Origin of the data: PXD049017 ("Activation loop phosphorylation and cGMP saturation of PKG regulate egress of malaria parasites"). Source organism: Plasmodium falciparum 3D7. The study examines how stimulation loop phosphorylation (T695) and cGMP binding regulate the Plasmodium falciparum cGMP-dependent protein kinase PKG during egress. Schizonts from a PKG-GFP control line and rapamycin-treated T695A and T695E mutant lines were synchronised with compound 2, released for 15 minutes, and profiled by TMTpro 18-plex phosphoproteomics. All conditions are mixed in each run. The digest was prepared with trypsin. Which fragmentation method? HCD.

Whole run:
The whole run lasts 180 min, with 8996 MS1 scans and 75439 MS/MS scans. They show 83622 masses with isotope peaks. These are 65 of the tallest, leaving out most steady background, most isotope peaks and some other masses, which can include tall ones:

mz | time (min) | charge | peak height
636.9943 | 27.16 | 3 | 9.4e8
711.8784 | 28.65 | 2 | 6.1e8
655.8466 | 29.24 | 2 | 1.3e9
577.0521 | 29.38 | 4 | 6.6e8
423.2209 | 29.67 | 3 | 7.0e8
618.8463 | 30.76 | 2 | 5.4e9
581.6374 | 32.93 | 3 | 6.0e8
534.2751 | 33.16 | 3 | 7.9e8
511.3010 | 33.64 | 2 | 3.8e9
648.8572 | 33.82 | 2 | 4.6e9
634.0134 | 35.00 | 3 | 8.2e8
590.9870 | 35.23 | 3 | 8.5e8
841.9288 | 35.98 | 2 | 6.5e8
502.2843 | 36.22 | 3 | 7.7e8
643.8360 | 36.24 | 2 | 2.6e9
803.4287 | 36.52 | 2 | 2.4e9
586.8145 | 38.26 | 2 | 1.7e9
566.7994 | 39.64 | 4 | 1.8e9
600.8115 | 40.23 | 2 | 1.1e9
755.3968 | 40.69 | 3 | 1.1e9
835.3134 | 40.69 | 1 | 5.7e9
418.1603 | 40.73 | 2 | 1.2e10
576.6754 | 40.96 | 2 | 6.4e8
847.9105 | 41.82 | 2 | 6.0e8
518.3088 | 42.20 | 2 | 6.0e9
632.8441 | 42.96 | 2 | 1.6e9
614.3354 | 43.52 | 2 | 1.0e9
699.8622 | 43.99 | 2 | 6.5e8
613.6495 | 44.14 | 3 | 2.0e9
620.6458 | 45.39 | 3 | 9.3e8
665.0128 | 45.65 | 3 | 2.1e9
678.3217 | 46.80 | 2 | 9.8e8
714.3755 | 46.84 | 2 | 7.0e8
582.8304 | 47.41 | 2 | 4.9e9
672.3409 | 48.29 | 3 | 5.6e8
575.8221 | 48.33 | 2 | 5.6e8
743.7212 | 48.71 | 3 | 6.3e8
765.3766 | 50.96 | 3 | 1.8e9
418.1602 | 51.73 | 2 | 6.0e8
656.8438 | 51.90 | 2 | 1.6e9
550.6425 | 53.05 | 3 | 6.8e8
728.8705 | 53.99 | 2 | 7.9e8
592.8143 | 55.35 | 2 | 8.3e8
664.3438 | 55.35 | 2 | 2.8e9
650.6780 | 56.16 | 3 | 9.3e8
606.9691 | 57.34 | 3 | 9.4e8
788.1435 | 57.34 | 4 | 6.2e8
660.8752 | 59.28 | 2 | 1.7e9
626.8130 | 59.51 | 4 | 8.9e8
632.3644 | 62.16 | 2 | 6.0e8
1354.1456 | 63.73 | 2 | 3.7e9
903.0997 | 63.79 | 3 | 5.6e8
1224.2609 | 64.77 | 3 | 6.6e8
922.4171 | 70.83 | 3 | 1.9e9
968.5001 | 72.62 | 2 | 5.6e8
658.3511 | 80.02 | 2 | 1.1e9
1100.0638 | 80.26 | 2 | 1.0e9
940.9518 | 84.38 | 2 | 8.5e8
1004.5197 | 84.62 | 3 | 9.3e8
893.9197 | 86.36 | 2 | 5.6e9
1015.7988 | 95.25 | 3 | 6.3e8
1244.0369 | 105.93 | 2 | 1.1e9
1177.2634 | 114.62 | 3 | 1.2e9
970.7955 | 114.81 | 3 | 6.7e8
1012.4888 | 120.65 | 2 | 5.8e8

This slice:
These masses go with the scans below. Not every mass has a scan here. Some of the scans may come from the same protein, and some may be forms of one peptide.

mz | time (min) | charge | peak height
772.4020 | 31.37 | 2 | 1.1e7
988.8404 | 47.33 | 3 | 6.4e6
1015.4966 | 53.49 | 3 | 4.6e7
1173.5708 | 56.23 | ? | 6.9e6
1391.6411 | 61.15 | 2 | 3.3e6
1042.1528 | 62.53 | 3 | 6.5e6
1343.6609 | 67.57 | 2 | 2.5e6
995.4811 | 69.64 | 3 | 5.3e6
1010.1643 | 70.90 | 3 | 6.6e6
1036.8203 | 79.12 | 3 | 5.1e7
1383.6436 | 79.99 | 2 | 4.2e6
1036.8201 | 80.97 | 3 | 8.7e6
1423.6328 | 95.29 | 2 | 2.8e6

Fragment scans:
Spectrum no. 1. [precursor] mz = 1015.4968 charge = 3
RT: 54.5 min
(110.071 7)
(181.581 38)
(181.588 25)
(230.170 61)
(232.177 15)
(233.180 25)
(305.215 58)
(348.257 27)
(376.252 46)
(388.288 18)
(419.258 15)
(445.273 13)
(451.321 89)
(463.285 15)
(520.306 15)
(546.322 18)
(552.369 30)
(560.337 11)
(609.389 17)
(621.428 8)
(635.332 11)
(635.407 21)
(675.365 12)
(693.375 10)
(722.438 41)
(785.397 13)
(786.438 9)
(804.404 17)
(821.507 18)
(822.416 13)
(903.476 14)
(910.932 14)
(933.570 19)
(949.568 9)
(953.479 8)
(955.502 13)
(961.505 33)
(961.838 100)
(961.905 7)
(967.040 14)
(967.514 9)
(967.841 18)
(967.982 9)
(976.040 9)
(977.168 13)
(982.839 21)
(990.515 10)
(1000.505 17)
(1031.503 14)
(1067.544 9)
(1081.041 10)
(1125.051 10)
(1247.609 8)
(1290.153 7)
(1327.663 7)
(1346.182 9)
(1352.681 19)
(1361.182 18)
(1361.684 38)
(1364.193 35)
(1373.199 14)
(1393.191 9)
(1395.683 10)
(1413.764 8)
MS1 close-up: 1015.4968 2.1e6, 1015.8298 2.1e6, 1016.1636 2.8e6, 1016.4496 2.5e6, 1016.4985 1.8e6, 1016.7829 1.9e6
Suggested sequence: (tmtpro)-ASTEEVS(ph)QERSENSIQVSM(ox)TK(tmtpro)
Assignment confidence: moderate, 70%
Other possibilities: (tmtpro)-AST(ph)EEVSQERSENSIQVSM(ox)TK(tmtpro) (very low, 15%); (tmtpro)-ASTEEVSQERSENS(ph)IQVSM(ox)TK(tmtpro) (very low, 5%)
The doubt is over which residue is modified.
Source protein: Endonuclease ALBA3 (ALBA3, Q8IJX8)
Matched peaks (first sequence):
| m/z | ion |
|---|---|
| 451.321 | y1 |
| 305.215 | intact tag |
| 376.252 | b1 |
| 722.438 | y4-CH4SO |
| 552.369 | y2 |
| 348.257 | a1 |
| 982.839 | prec-H3PO4³⁺ |
| 635.407 | y3-CH4SO |
| 821.507 | y5-CH4SO |
| 546.322 | b3-H2O |
| 804.404 | b5-H2O |
| 463.285 | b2 |
| 910.932 | b14-H3PO4²⁺ |
| 1031.503 | b16-H3PO4²⁺ |
| 903.476 | b6-H2O |
| 445.273 | b2-H2O |
| 822.416 | b5 |
| 675.365 | b4-H2O |
| 693.375 | b4 |
| 990.515 | b7-H3PO4 |
| 1081.041 | b17-H3PO4²⁺ |
| 949.568 | y6-CH4SO |
| 786.438 | y4 |
| 1247.609 | b9-H3PO4 |

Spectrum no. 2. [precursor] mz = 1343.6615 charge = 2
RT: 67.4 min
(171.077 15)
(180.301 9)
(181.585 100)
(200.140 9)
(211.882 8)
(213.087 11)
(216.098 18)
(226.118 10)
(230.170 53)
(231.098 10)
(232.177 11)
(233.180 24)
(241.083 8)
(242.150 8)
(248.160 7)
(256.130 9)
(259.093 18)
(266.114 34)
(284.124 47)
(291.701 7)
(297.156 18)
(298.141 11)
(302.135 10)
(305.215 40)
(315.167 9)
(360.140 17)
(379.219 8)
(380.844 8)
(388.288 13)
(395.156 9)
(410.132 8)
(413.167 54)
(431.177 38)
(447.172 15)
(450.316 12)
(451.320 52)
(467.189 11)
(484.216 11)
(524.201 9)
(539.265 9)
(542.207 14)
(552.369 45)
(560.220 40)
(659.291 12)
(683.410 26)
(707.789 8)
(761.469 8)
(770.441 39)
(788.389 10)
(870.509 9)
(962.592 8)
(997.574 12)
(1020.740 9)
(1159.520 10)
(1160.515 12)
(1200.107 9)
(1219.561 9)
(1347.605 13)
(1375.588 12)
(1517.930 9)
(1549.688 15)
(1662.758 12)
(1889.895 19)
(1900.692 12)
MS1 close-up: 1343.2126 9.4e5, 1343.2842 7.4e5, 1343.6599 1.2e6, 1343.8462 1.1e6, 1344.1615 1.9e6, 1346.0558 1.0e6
Suggested sequence: (ac)-ASTEEVSQERSENSIQVSMTK(tmtpro)
Assignment confidence: very high, 99%
Source protein: Endonuclease ALBA3 (ALBA3, Q8IJX8)
Matched peaks:
| m/z | ion |
|---|---|
| 413.167 | b4-H2O |
| 451.320 | y1 |
| 284.124 | b3-H2O |
| 552.369 | y2 |
| 560.220 | b5 |
| 305.215 | intact tag |
| 770.441 | y4 |
| 431.177 | b4 |
| 683.410 | y3 |
| 297.156 | internal VSQ-H2O |
| 360.140 | internal TEE |
| 447.172 | internal STEE |
| 542.207 | b5-H2O |
| 1347.605 | a12 |
| 997.574 | y6 |
| 1160.515 | b10 13C |
| 1375.588 | b12 |
| 659.291 | b6 |
| 302.135 | b3 |
| 1159.520 | b10 |
| 315.167 | internal VSQ |

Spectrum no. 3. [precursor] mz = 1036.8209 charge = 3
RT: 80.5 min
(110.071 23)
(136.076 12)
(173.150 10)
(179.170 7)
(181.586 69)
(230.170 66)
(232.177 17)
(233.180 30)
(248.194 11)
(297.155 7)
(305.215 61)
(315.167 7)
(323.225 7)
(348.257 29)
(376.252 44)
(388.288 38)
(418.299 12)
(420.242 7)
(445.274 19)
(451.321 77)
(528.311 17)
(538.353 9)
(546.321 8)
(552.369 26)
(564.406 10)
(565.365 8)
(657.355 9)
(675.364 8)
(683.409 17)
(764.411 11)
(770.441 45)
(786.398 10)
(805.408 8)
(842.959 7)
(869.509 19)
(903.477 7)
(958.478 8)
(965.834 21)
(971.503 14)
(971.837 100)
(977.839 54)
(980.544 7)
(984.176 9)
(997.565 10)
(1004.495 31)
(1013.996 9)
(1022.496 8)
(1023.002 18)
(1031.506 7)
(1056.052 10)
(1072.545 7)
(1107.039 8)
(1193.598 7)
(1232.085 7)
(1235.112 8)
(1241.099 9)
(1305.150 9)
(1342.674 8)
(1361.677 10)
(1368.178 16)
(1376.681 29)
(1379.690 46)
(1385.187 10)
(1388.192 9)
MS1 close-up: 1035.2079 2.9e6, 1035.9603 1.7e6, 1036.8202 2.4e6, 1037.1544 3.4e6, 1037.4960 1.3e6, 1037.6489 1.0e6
Suggested sequence: (tmtpro)-AS(ph)TEEVS(ph)QERSENSIQVSMTK(tmtpro)
Assignment confidence: very low, 30%
Other possibilities: (tmtpro)-AS(ph)TEEVSQERSENS(ph)IQVSMTK(tmtpro) (very low, 20%); (tmtpro)-AS(ph)TEEVSQERS(ph)ENSIQVSMTK(tmtpro) (very low, 20%); (tmtpro)-AST(ph)EEVS(ph)QERSENSIQVSMTK(tmtpro) (very low, 10%)
The doubt is over which residue is modified.
Source protein: Endonuclease ALBA3 (ALBA3, Q8IJX8)
Matched peaks (first sequence):
| m/z | ion |
|---|---|
| 451.321 | y1 |
| 305.215 | intact tag |
| 770.441 | y4 |
| 376.252 | b1 |
| 348.257 | a1 |
| 552.369 | y2 |
| 869.509 | y5 |
| 445.274 | b2-H3PO4 |
| 683.409 | y3 |
| 764.411 | y11²⁺ |
| 997.565 | y6 |
| 546.321 | b3-H3PO4 |
| 675.364 | b4-H3PO4 |
| 903.477 | b6-H3PO4 |
| 315.167 | internal NSI |
| 980.544 | y6-NH3 |
| 297.155 | internal NSI-H2O |

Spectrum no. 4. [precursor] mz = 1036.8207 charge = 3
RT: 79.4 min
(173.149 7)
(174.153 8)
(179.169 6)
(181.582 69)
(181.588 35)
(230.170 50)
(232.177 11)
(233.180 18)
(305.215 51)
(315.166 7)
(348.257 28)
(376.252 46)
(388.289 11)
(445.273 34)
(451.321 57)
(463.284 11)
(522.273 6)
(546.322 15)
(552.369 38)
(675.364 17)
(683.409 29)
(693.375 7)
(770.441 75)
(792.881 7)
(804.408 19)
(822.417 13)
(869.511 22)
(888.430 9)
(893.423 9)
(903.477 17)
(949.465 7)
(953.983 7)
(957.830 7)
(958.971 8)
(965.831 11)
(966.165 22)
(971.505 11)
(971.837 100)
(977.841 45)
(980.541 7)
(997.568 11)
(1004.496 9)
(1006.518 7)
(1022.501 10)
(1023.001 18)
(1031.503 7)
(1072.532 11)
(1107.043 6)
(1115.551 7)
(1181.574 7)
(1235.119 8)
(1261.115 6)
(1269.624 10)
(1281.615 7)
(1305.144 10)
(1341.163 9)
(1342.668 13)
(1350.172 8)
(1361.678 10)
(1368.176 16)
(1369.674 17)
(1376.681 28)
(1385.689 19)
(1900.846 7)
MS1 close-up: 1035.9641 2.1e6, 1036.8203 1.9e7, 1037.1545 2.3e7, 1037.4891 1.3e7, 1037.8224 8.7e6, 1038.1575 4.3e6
Suggested sequence: (tmtpro)-ASTEEVS(ph)QERSENS(ph)IQVSMTK(tmtpro)
Assignment confidence: very low, 35%
Other possibilities: (tmtpro)-ASTEEVS(ph)QERS(ph)ENSIQVSMTK(tmtpro) (very low, 30%); (tmtpro)-AST(ph)EEVSQERSENS(ph)IQVSMTK(tmtpro) (very low, 10%); (tmtpro)-AST(ph)EEVS(ph)QERSENSIQVSMTK(tmtpro) (very low, 10%)
The doubt is over which residue is modified.
Source protein: Endonuclease ALBA3 (ALBA3, Q8IJX8), if the peptide is right
Matched peaks (first sequence):
| m/z | ion |
|---|---|
| 770.441 | y4 |
| 451.321 | y1 |
| 305.215 | intact tag |
| 376.252 | b1 |
| 552.369 | y2 |
| 445.273 | b2-H2O |
| 683.409 | y3 |
| 348.257 | a1 |
| 869.511 | y5 |
| 804.408 | b5-H2O |
| 903.477 | b6-H2O |
| 675.364 | b4-H2O |
| 546.322 | b3-H2O |
| 822.417 | b5 |
| 463.284 | b2 |
| 997.568 | y6 |
| 693.375 | b4 |
| 315.166 | internal QVS |
| 980.541 | y6-NH3 |

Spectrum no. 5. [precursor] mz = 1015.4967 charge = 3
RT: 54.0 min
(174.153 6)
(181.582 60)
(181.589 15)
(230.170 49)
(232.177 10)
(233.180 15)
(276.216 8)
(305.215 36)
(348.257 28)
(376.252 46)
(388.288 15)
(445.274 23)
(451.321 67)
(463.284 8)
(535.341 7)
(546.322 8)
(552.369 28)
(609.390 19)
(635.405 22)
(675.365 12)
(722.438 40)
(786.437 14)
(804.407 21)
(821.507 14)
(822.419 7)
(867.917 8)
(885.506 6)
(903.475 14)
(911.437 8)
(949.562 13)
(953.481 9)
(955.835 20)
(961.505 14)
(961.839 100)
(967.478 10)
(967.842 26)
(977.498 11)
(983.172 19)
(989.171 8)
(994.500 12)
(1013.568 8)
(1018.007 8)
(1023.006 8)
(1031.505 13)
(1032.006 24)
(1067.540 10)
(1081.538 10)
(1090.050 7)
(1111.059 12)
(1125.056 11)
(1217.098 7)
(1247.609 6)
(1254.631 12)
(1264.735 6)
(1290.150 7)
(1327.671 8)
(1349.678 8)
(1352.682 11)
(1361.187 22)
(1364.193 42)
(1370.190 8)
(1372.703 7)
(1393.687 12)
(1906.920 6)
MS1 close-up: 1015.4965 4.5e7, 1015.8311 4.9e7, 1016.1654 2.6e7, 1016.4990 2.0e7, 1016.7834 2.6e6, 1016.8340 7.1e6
Suggested sequence: (tmtpro)-AST(ph)EEVSQERSENSIQVSM(ox)TK(tmtpro)
Assignment confidence: high, 85%
Other possibilities: (tmtpro)-AS(ph)TEEVSQERSENSIQVSM(ox)TK(tmtpro) (very low, 10%)
The doubt is over which residue is modified.
Source protein: Endonuclease ALBA3 (ALBA3, Q8IJX8)
Matched peaks (first sequence):
| m/z | ion |
|---|---|
| 451.321 | y1 |
| 376.252 | b1 |
| 722.438 | y4-CH4SO |
| 305.215 | intact tag |
| 552.369 | y2 |
| 348.257 | a1 |
| 1032.006 | b16-H3PO4²⁺ 13C |
| 445.274 | b2-H2O |
| 635.405 | y3-CH4SO |
| 804.407 | b5-H3PO4 |
| 821.507 | y5-CH4SO |
| 786.437 | y4 |
| 903.475 | b6-H3PO4 |
| 1031.505 | b16-H3PO4²⁺ |
| 949.562 | y6-CH4SO |
| 675.365 | b4-H3PO4 |
| 967.478 | b15-H3PO4²⁺ |
| 1013.568 | y6 |
| 546.322 | b3-H3PO4 |
| 463.284 | b2 |
| 535.341 | y2-NH3 |
| 885.506 | y5 |
| 1247.609 | b9-H3PO4 |

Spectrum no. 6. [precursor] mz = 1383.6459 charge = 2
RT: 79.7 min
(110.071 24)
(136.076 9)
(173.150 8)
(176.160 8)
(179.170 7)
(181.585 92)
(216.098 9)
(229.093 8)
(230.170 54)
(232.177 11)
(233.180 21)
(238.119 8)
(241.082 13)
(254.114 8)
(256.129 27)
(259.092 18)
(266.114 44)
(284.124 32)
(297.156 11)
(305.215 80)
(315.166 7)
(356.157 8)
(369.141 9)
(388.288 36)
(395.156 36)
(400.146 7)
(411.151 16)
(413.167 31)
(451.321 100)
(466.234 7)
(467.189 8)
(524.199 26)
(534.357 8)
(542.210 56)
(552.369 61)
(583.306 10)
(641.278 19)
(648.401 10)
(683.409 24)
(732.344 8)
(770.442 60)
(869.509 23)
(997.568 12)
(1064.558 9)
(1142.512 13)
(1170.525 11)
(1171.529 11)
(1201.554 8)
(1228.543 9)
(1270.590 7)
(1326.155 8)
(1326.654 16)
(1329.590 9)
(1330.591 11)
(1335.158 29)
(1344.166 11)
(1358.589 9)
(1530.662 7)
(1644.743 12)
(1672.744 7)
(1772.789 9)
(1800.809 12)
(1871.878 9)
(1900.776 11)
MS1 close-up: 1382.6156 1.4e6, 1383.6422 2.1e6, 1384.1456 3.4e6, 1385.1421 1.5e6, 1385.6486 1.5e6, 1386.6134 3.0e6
Against scan 2, the neutral mass is about 79.97 Da heavier. Recurring here: scan 2's y1, y2, y3, y4 and y6.
Suggested sequence: (ac)-AS(ph)TEEVSQERSENSIQVSMTK(tmtpro)
Assignment confidence: low, 50%
Other possibilities: (ac)-AST(ph)EEVSQERSENSIQVSMTK(tmtpro) (low, 45%)
The doubt is over which residue is modified.
Source protein: Endonuclease ALBA3 (ALBA3, Q8IJX8)
Matched peaks (first sequence):
| m/z | ion |
|---|---|
| 451.321 | y1 |
| 305.215 | intact tag |
| 552.369 | y2 |
| 770.442 | y4 |
| 542.210 | b5-H3PO4 |
| 284.124 | b3-H3PO4 |
| 413.167 | b4-H3PO4 |
| 683.409 | y3 |
| 869.509 | y5 |
| 641.278 | b6-H3PO4 |
| 997.568 | y6 |
| 297.156 | internal VSQ-H2O |
| 1228.543 | b11-H3PO4 |
| 534.357 | y2-H2O |
| 315.166 | internal VSQ |

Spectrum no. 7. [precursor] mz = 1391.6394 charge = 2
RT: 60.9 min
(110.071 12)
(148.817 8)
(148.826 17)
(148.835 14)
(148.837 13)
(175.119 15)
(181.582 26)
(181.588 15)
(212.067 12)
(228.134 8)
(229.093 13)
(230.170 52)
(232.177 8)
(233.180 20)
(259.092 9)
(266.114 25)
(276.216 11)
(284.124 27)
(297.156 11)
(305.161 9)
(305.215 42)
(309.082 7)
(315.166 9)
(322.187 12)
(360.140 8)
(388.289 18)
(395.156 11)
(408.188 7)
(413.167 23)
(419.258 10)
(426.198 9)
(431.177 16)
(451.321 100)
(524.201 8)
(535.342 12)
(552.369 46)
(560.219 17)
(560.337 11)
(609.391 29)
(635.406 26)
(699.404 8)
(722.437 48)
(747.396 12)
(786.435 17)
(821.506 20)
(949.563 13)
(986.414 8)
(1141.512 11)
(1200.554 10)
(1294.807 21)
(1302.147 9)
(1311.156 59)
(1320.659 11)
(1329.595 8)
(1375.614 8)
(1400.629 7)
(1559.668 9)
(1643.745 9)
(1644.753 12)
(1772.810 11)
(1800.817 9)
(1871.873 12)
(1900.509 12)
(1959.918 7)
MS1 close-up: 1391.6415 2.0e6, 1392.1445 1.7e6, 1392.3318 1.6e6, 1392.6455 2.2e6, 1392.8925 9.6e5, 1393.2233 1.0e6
Relative to scan 5, this peptide measures about 262.20 Da lighter. Recurring here: scan 5's y1, y2 and y4.
Suggested sequence: (ac)-ASTEEVSQERSENS(ph)IQVSM(ox)TK(tmtpro)
Assignment confidence: low, 50%
Other possibilities: (ac)-ASTEEVS(ph)QERSENSIQVSM(ox)TK(tmtpro) (very low, 25%); (ac)-ASTEEVSQERS(ph)ENSIQVSM(ox)TK(tmtpro) (very low, 10%)
The doubt is over which residue is modified.
Source protein: Endonuclease ALBA3 (ALBA3, Q8IJX8)
Matched peaks (first sequence):
| m/z | ion |
|---|---|
| 451.321 | y1 |
| 722.437 | y4-CH4SO |
| 552.369 | y2 |
| 305.215 | intact tag |
| 284.124 | b3-H2O |
| 635.406 | y3-CH4SO |
| 413.167 | b4-H2O |
| 821.506 | y5-CH4SO |
| 560.219 | b5 |
| 786.435 | y4 |
| 431.177 | b4 |
| 949.563 | y6-CH4SO |
| 535.342 | y2-NH3 |
| 1141.512 | b10-H2O |
| 297.156 | internal VSQ-H2O |
| 315.166 | internal VSQ |
| 699.404 | y3 |
| 360.140 | internal TEE |

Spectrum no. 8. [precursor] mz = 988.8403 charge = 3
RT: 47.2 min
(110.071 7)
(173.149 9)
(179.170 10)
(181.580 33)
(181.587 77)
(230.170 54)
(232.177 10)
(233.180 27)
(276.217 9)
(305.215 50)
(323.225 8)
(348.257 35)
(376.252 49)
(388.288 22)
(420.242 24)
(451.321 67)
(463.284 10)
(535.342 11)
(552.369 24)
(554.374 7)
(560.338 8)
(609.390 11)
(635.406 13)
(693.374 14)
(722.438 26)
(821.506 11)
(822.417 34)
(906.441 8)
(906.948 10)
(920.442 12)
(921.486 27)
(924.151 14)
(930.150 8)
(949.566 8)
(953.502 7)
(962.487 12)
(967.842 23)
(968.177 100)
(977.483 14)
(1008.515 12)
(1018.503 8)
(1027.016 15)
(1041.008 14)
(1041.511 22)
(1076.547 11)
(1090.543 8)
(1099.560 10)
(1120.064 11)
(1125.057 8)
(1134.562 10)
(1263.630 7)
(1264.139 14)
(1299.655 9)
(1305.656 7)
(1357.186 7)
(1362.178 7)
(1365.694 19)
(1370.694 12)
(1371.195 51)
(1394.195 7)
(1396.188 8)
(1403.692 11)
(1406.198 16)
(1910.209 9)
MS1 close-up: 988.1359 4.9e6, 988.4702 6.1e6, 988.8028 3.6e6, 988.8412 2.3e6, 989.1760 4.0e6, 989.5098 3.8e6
Against scan 5, this peptide measures about 79.97 Da lighter. The peaks in common include scan 5's b1, b2, y1 and y2.
Suggested sequence: (tmtpro)-ASTEEVSQERSENSIQVSM(ox)TK(tmtpro)
Assignment confidence: high, 90%
Source protein: Endonuclease ALBA3 (ALBA3, Q8IJX8)
Matched peaks:
| m/z | ion |
|---|---|
| 451.321 | y1 |
| 305.215 | intact tag |
| 376.252 | b1 |
| 348.257 | a1 |
| 822.417 | b5 |
| 921.486 | b6 |
| 722.438 | y4-CH4SO |
| 552.369 | y2 |
| 693.374 | b4 |
| 635.406 | y3-CH4SO |
| 1008.515 | b7 |
| 821.506 | y5-CH4SO |
| 535.342 | y2-NH3 |
| 463.284 | b2 |
| 1125.057 | b18-NH3²⁺ |
| 949.566 | y6-CH4SO |

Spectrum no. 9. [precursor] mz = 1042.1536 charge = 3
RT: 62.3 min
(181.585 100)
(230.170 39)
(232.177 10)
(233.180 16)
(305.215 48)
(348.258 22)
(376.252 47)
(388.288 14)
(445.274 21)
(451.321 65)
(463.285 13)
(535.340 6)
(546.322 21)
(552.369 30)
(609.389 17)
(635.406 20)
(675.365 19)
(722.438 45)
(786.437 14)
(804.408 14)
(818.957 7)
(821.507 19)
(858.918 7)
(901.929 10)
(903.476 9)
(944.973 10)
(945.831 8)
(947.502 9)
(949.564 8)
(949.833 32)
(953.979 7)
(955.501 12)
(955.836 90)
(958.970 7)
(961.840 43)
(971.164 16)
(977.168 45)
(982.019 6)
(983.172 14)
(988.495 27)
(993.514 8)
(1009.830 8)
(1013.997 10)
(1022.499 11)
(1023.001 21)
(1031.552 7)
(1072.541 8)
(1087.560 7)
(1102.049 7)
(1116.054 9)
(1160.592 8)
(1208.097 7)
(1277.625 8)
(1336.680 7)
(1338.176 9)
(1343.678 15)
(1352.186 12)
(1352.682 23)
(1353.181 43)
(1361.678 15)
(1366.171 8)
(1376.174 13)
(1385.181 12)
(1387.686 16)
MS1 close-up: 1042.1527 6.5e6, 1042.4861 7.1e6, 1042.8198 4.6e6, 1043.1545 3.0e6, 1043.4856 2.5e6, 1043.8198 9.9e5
Suggested sequence: (tmtpro)-AST(ph)EEVSQERSENS(ph)IQVSM(ox)TK(tmtpro)
Assignment confidence: very low, 30%
Other possibilities: (tmtpro)-AST(ph)EEVS(ph)QERSENSIQVSM(ox)TK(tmtpro) (very low, 30%); (tmtpro)-AST(ph)EEVSQERS(ph)ENSIQVSM(ox)TK(tmtpro) (very low, 20%)
The doubt is over which residue is modified.
Source protein: Endonuclease ALBA3 (ALBA3, Q8IJX8), if the peptide is right
Matched peaks (first sequence):
| m/z | ion |
|---|---|
| 451.321 | y1 |
| 305.215 | intact tag |
| 376.252 | b1 |
| 722.438 | y4-CH4SO |
| 552.369 | y2 |
| 348.258 | a1 |
| 445.274 | b2-H2O |
| 546.322 | b3-H3PO4 |
| 635.406 | y3-CH4SO |
| 675.365 | b4-H3PO4 |
| 821.507 | y5-CH4SO |
| 786.437 | y4 |
| 804.408 | b5-H3PO4 |
| 463.285 | b2 |
| 903.476 | b6-H3PO4 |
| 949.564 | y6-CH4SO |
| 535.340 | y2-NH3 |

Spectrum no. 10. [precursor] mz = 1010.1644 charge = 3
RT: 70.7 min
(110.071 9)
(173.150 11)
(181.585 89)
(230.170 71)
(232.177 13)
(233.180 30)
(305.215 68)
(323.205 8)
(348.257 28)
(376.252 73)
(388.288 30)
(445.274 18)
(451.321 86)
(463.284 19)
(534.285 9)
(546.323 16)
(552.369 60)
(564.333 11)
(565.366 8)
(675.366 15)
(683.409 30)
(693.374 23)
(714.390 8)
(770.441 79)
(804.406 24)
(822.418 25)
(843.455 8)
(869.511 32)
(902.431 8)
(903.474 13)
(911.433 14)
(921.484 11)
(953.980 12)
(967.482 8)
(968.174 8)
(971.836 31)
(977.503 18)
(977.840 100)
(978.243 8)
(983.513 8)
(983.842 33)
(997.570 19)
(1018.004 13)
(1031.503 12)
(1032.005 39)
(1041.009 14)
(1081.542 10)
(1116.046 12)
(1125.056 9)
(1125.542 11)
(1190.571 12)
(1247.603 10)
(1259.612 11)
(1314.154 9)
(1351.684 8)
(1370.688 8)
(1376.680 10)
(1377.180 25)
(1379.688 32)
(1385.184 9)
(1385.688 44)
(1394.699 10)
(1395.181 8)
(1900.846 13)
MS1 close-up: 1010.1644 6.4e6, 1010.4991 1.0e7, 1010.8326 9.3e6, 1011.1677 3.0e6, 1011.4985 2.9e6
Against scan 5, this peptide measures about 16.00 Da lighter. Shared peaks include that scan's b1, b2, y1 and y2. Shifted by that mass: that scan's y4 to 770.441, y5 to 869.511, y6 to 997.570.
Suggested sequence: (tmtpro)-ASTEEVS(ph)QERSENSIQVSMTK(tmtpro)
Assignment confidence: high, 90%
Other possibilities: (tmtpro)-ASTEEVSQERS(ph)ENSIQVSMTK(tmtpro) (very low, 5%)
The doubt is over which residue is modified.
Source protein: Endonuclease ALBA3 (ALBA3, Q8IJX8)
Matched peaks (first sequence):
| m/z | ion |
|---|---|
| 451.321 | y1 |
| 770.441 | y4 |
| 376.252 | b1 |
| 305.215 | intact tag |
| 552.369 | y2 |
| 869.511 | y5 |
| 683.409 | y3 |
| 348.257 | a1 |
| 822.418 | b5 |
| 804.406 | b5-H2O |
| 693.374 | b4 |
| 997.570 | y6 |
| 463.284 | b2 |
| 445.274 | b2-H2O |
| 977.503 | prec-H3PO4³⁺ |
| 546.323 | b3-H2O |
| 675.366 | b4-H2O |
| 903.474 | b6-H2O |
| 1031.503 | b16-H3PO4²⁺ |
| 921.484 | b6 |
| 564.333 | b3 |
| 1247.603 | b9-H3PO4 |
| 967.482 | b15-H3PO4²⁺ |

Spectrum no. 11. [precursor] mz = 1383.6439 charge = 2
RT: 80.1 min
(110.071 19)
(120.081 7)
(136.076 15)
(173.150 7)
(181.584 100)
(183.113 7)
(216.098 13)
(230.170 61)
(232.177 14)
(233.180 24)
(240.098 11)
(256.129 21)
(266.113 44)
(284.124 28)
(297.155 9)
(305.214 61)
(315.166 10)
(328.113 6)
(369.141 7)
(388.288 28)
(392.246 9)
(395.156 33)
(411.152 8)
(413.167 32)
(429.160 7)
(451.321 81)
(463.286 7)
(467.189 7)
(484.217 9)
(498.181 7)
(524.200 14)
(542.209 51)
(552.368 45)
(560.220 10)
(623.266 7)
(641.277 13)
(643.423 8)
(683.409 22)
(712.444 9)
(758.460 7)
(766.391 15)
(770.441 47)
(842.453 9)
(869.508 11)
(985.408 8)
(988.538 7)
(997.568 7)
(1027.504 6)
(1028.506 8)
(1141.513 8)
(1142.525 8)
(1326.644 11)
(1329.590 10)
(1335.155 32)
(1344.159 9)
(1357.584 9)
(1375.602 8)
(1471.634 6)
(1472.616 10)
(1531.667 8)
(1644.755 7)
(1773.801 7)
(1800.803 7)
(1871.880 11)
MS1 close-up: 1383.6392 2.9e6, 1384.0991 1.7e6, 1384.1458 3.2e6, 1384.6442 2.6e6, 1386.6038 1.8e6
Suggested sequence: (ac)-AS(ph)TEEVSQERSENSIQVSMTK(tmtpro)
Assignment confidence: low, 45%
Other possibilities: (ac)-AST(ph)EEVSQERSENSIQVSMTK(tmtpro) (low, 45%); (ac)-ASTEEVS(ph)QERSENSIQVSMTK(tmtpro) (very low, 5%)
The doubt is over which residue is modified.
Source protein: Endonuclease ALBA3 (ALBA3, Q8IJX8)
Matched peaks (first sequence):
| m/z | ion |
|---|---|
| 451.321 | y1 |
| 305.214 | intact tag |
| 542.209 | b5-H3PO4 |
| 770.441 | y4 |
| 552.368 | y2 |
| 413.167 | b4-H3PO4 |
| 284.124 | b3-H3PO4 |
| 683.409 | y3 |
| 641.277 | b6-H3PO4 |
| 869.508 | y5 |
| 315.166 | internal VSQ |
| 1357.584 | b12-H3PO4 |
| 297.155 | internal VSQ-H2O |
| 842.453 | y12²⁺ |
| 1142.525 | b10-H3PO4 13C |
| 985.408 | b9-H3PO4 |
| 1141.513 | b10-H3PO4 |
| 997.568 | y6 |
| 1471.634 | b13-H3PO4 |

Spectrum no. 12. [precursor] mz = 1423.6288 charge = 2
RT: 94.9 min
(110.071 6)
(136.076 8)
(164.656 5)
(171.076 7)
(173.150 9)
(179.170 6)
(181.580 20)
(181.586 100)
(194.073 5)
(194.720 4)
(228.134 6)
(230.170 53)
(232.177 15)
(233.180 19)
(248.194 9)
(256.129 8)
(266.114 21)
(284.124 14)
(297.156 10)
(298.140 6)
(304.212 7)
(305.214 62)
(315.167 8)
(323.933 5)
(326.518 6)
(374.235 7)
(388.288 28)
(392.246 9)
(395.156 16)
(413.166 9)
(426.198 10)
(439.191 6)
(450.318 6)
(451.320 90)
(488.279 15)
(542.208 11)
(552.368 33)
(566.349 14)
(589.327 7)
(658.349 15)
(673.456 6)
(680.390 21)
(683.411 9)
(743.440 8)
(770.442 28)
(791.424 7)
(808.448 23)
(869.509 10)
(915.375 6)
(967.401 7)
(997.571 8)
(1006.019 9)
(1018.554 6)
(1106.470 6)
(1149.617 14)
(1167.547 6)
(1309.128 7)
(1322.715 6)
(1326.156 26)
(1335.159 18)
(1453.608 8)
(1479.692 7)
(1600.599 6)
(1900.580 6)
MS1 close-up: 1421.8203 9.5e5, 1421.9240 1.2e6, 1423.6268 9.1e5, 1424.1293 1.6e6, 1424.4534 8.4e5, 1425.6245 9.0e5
Suggested sequence: (ac)-AST(ph)EEVS(ph)QERSENSIQVSMTK(tmtpro)
Assignment confidence: very low, 35%
Other possibilities: (ac)-AS(ph)TEEVS(ph)QERSENSIQVSMTK(tmtpro) (very low, 30%); (ac)-ASTEEVSQERS(ph)ENS(ph)IQVSMTK(tmtpro) (very low, 10%)
The doubt is over which residue is modified.
Source protein: Endonuclease ALBA3 (ALBA3, Q8IJX8), if the peptide is right
Matched peaks (first sequence):
| m/z | ion |
|---|---|
| 451.320 | y1 |
| 305.214 | intact tag |
| 552.368 | y2 |
| 770.442 | y4 |
| 284.124 | b3-H3PO4 |
| 542.208 | b5-H3PO4 |
| 297.156 | internal NSI-H2O |
| 869.509 | y5 |
| 413.166 | b4-H3PO4 |
| 683.411 | y3 |
| 315.167 | internal NSI |
| 997.571 | y6 |

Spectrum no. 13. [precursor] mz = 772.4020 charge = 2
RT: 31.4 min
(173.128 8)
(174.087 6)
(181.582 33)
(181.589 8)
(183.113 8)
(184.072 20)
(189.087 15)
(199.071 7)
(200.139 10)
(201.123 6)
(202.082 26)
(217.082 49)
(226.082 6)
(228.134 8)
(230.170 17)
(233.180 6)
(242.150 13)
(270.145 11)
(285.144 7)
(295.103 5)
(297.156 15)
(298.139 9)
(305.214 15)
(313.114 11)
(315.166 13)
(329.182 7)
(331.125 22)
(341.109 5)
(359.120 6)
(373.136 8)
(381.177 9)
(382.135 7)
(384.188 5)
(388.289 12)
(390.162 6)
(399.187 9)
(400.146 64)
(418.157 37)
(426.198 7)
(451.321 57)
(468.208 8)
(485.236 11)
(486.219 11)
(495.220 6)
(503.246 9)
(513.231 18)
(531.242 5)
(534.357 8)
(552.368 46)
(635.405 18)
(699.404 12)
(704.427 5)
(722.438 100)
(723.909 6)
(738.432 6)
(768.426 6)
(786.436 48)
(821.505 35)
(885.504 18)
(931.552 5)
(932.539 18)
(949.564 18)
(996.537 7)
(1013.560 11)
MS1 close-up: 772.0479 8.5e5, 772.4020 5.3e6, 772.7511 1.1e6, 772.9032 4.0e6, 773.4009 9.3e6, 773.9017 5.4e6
Compared with scan 5, this peptide measures about 1500.68 Da lighter. The peaks in common include scan 5's y1, y2, y4, y5 and y6.
Suggested sequence: SENSIQVSM(ox)TK(tmtpro)
Assignment confidence: very high, 99%
Source protein: Endonuclease ALBA3 (ALBA3, Q8IJX8)
Matched peaks:
| m/z | ion |
|---|---|
| 722.438 | y4-CH4SO |
| 400.146 | b4-H2O |
| 451.321 | y1 |
| 217.082 | b2 |
| 786.436 | y4 |
| 552.368 | y2 |
| 418.157 | b4 |
| 821.505 | y5-CH4SO |
| 202.082 | internal NS |
| 331.125 | b3 |
| 184.072 | internal NS-H2O |
| 513.231 | b5-H2O |
| 885.504 | y5 |
| 635.405 | y3-CH4SO |
| 949.564 | y6-CH4SO |
| 305.214 | intact tag |
| 189.087 | a2 |
| 297.156 | internal NSI-H2O |
| 315.166 | internal NSI |
| 242.150 | internal IQ |
| 699.404 | y3 |
| 313.114 | b3-H2O |
| 1013.560 | y6 |
| 200.139 | internal QV-CO |
| 503.246 | a5 |
| 173.128 | internal SI-CO |
| 534.357 | y2-H2O |
| 183.113 | internal SI-H2O |
| 228.134 | internal QV |
| 996.537 | y6-NH3 |
| 199.071 | b2-H2O |
| 329.182 | internal SIQ |
| 201.123 | internal SI |
| 768.426 | y4-H2O |
| 174.087 | internal NS-CO |
| 390.162 | a4 |
| 531.242 | b5 |

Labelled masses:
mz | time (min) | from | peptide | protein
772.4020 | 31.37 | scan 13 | SENSIQVSM(ox)TK(tmtpro) | ALBA3
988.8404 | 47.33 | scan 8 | (tmtpro)-ASTEEVSQERSENSIQVSM(ox)TK(tmtpro) | ALBA3
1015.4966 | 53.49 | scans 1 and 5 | (tmtpro)-AST(ph)EEVSQERSENSIQVSM(ox)TK(tmtpro) (site uncertain) | ALBA3
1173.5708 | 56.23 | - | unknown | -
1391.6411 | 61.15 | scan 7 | (ac)-ASTEEVSQERSENS(ph)IQVSM(ox)TK(tmtpro) (site uncertain) | ALBA3
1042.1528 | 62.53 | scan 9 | (tmtpro)-AST(ph)EEVSQERSENS(ph)IQVSM(ox)TK(tmtpro) (only a guess) | ALBA3, if the peptide is right
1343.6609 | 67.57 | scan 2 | (ac)-ASTEEVSQERSENSIQVSMTK(tmtpro) | ALBA3
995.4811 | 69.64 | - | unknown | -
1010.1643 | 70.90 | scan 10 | (tmtpro)-ASTEEVS(ph)QERSENSIQVSMTK(tmtpro) (site uncertain) | ALBA3
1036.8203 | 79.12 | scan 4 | (tmtpro)-ASTEEVS(ph)QERSENS(ph)IQVSMTK(tmtpro) (only a guess) | ALBA3, if the peptide is right
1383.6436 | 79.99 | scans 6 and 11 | (ac)-AS(ph)TEEVSQERSENSIQVSMTK(tmtpro) (site uncertain) | ALBA3
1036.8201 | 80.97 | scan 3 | (tmtpro)-AS(ph)TEEVS(ph)QERSENSIQVSMTK(tmtpro) (site uncertain) | ALBA3
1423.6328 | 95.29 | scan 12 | (ac)-AST(ph)EEVS(ph)QERSENSIQVSMTK(tmtpro) (only a guess) | ALBA3, if the peptide is right

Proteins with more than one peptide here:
- Scans 1, 2, 3, 5, 6, 7, 8, 10, 11 and 13: 2 peptides of Endonuclease ALBA3 (ALBA3, Q8IJX8). These scans cover residues 2-22 of its 107 residues. Scans 4, 9 and 12 may belong here too.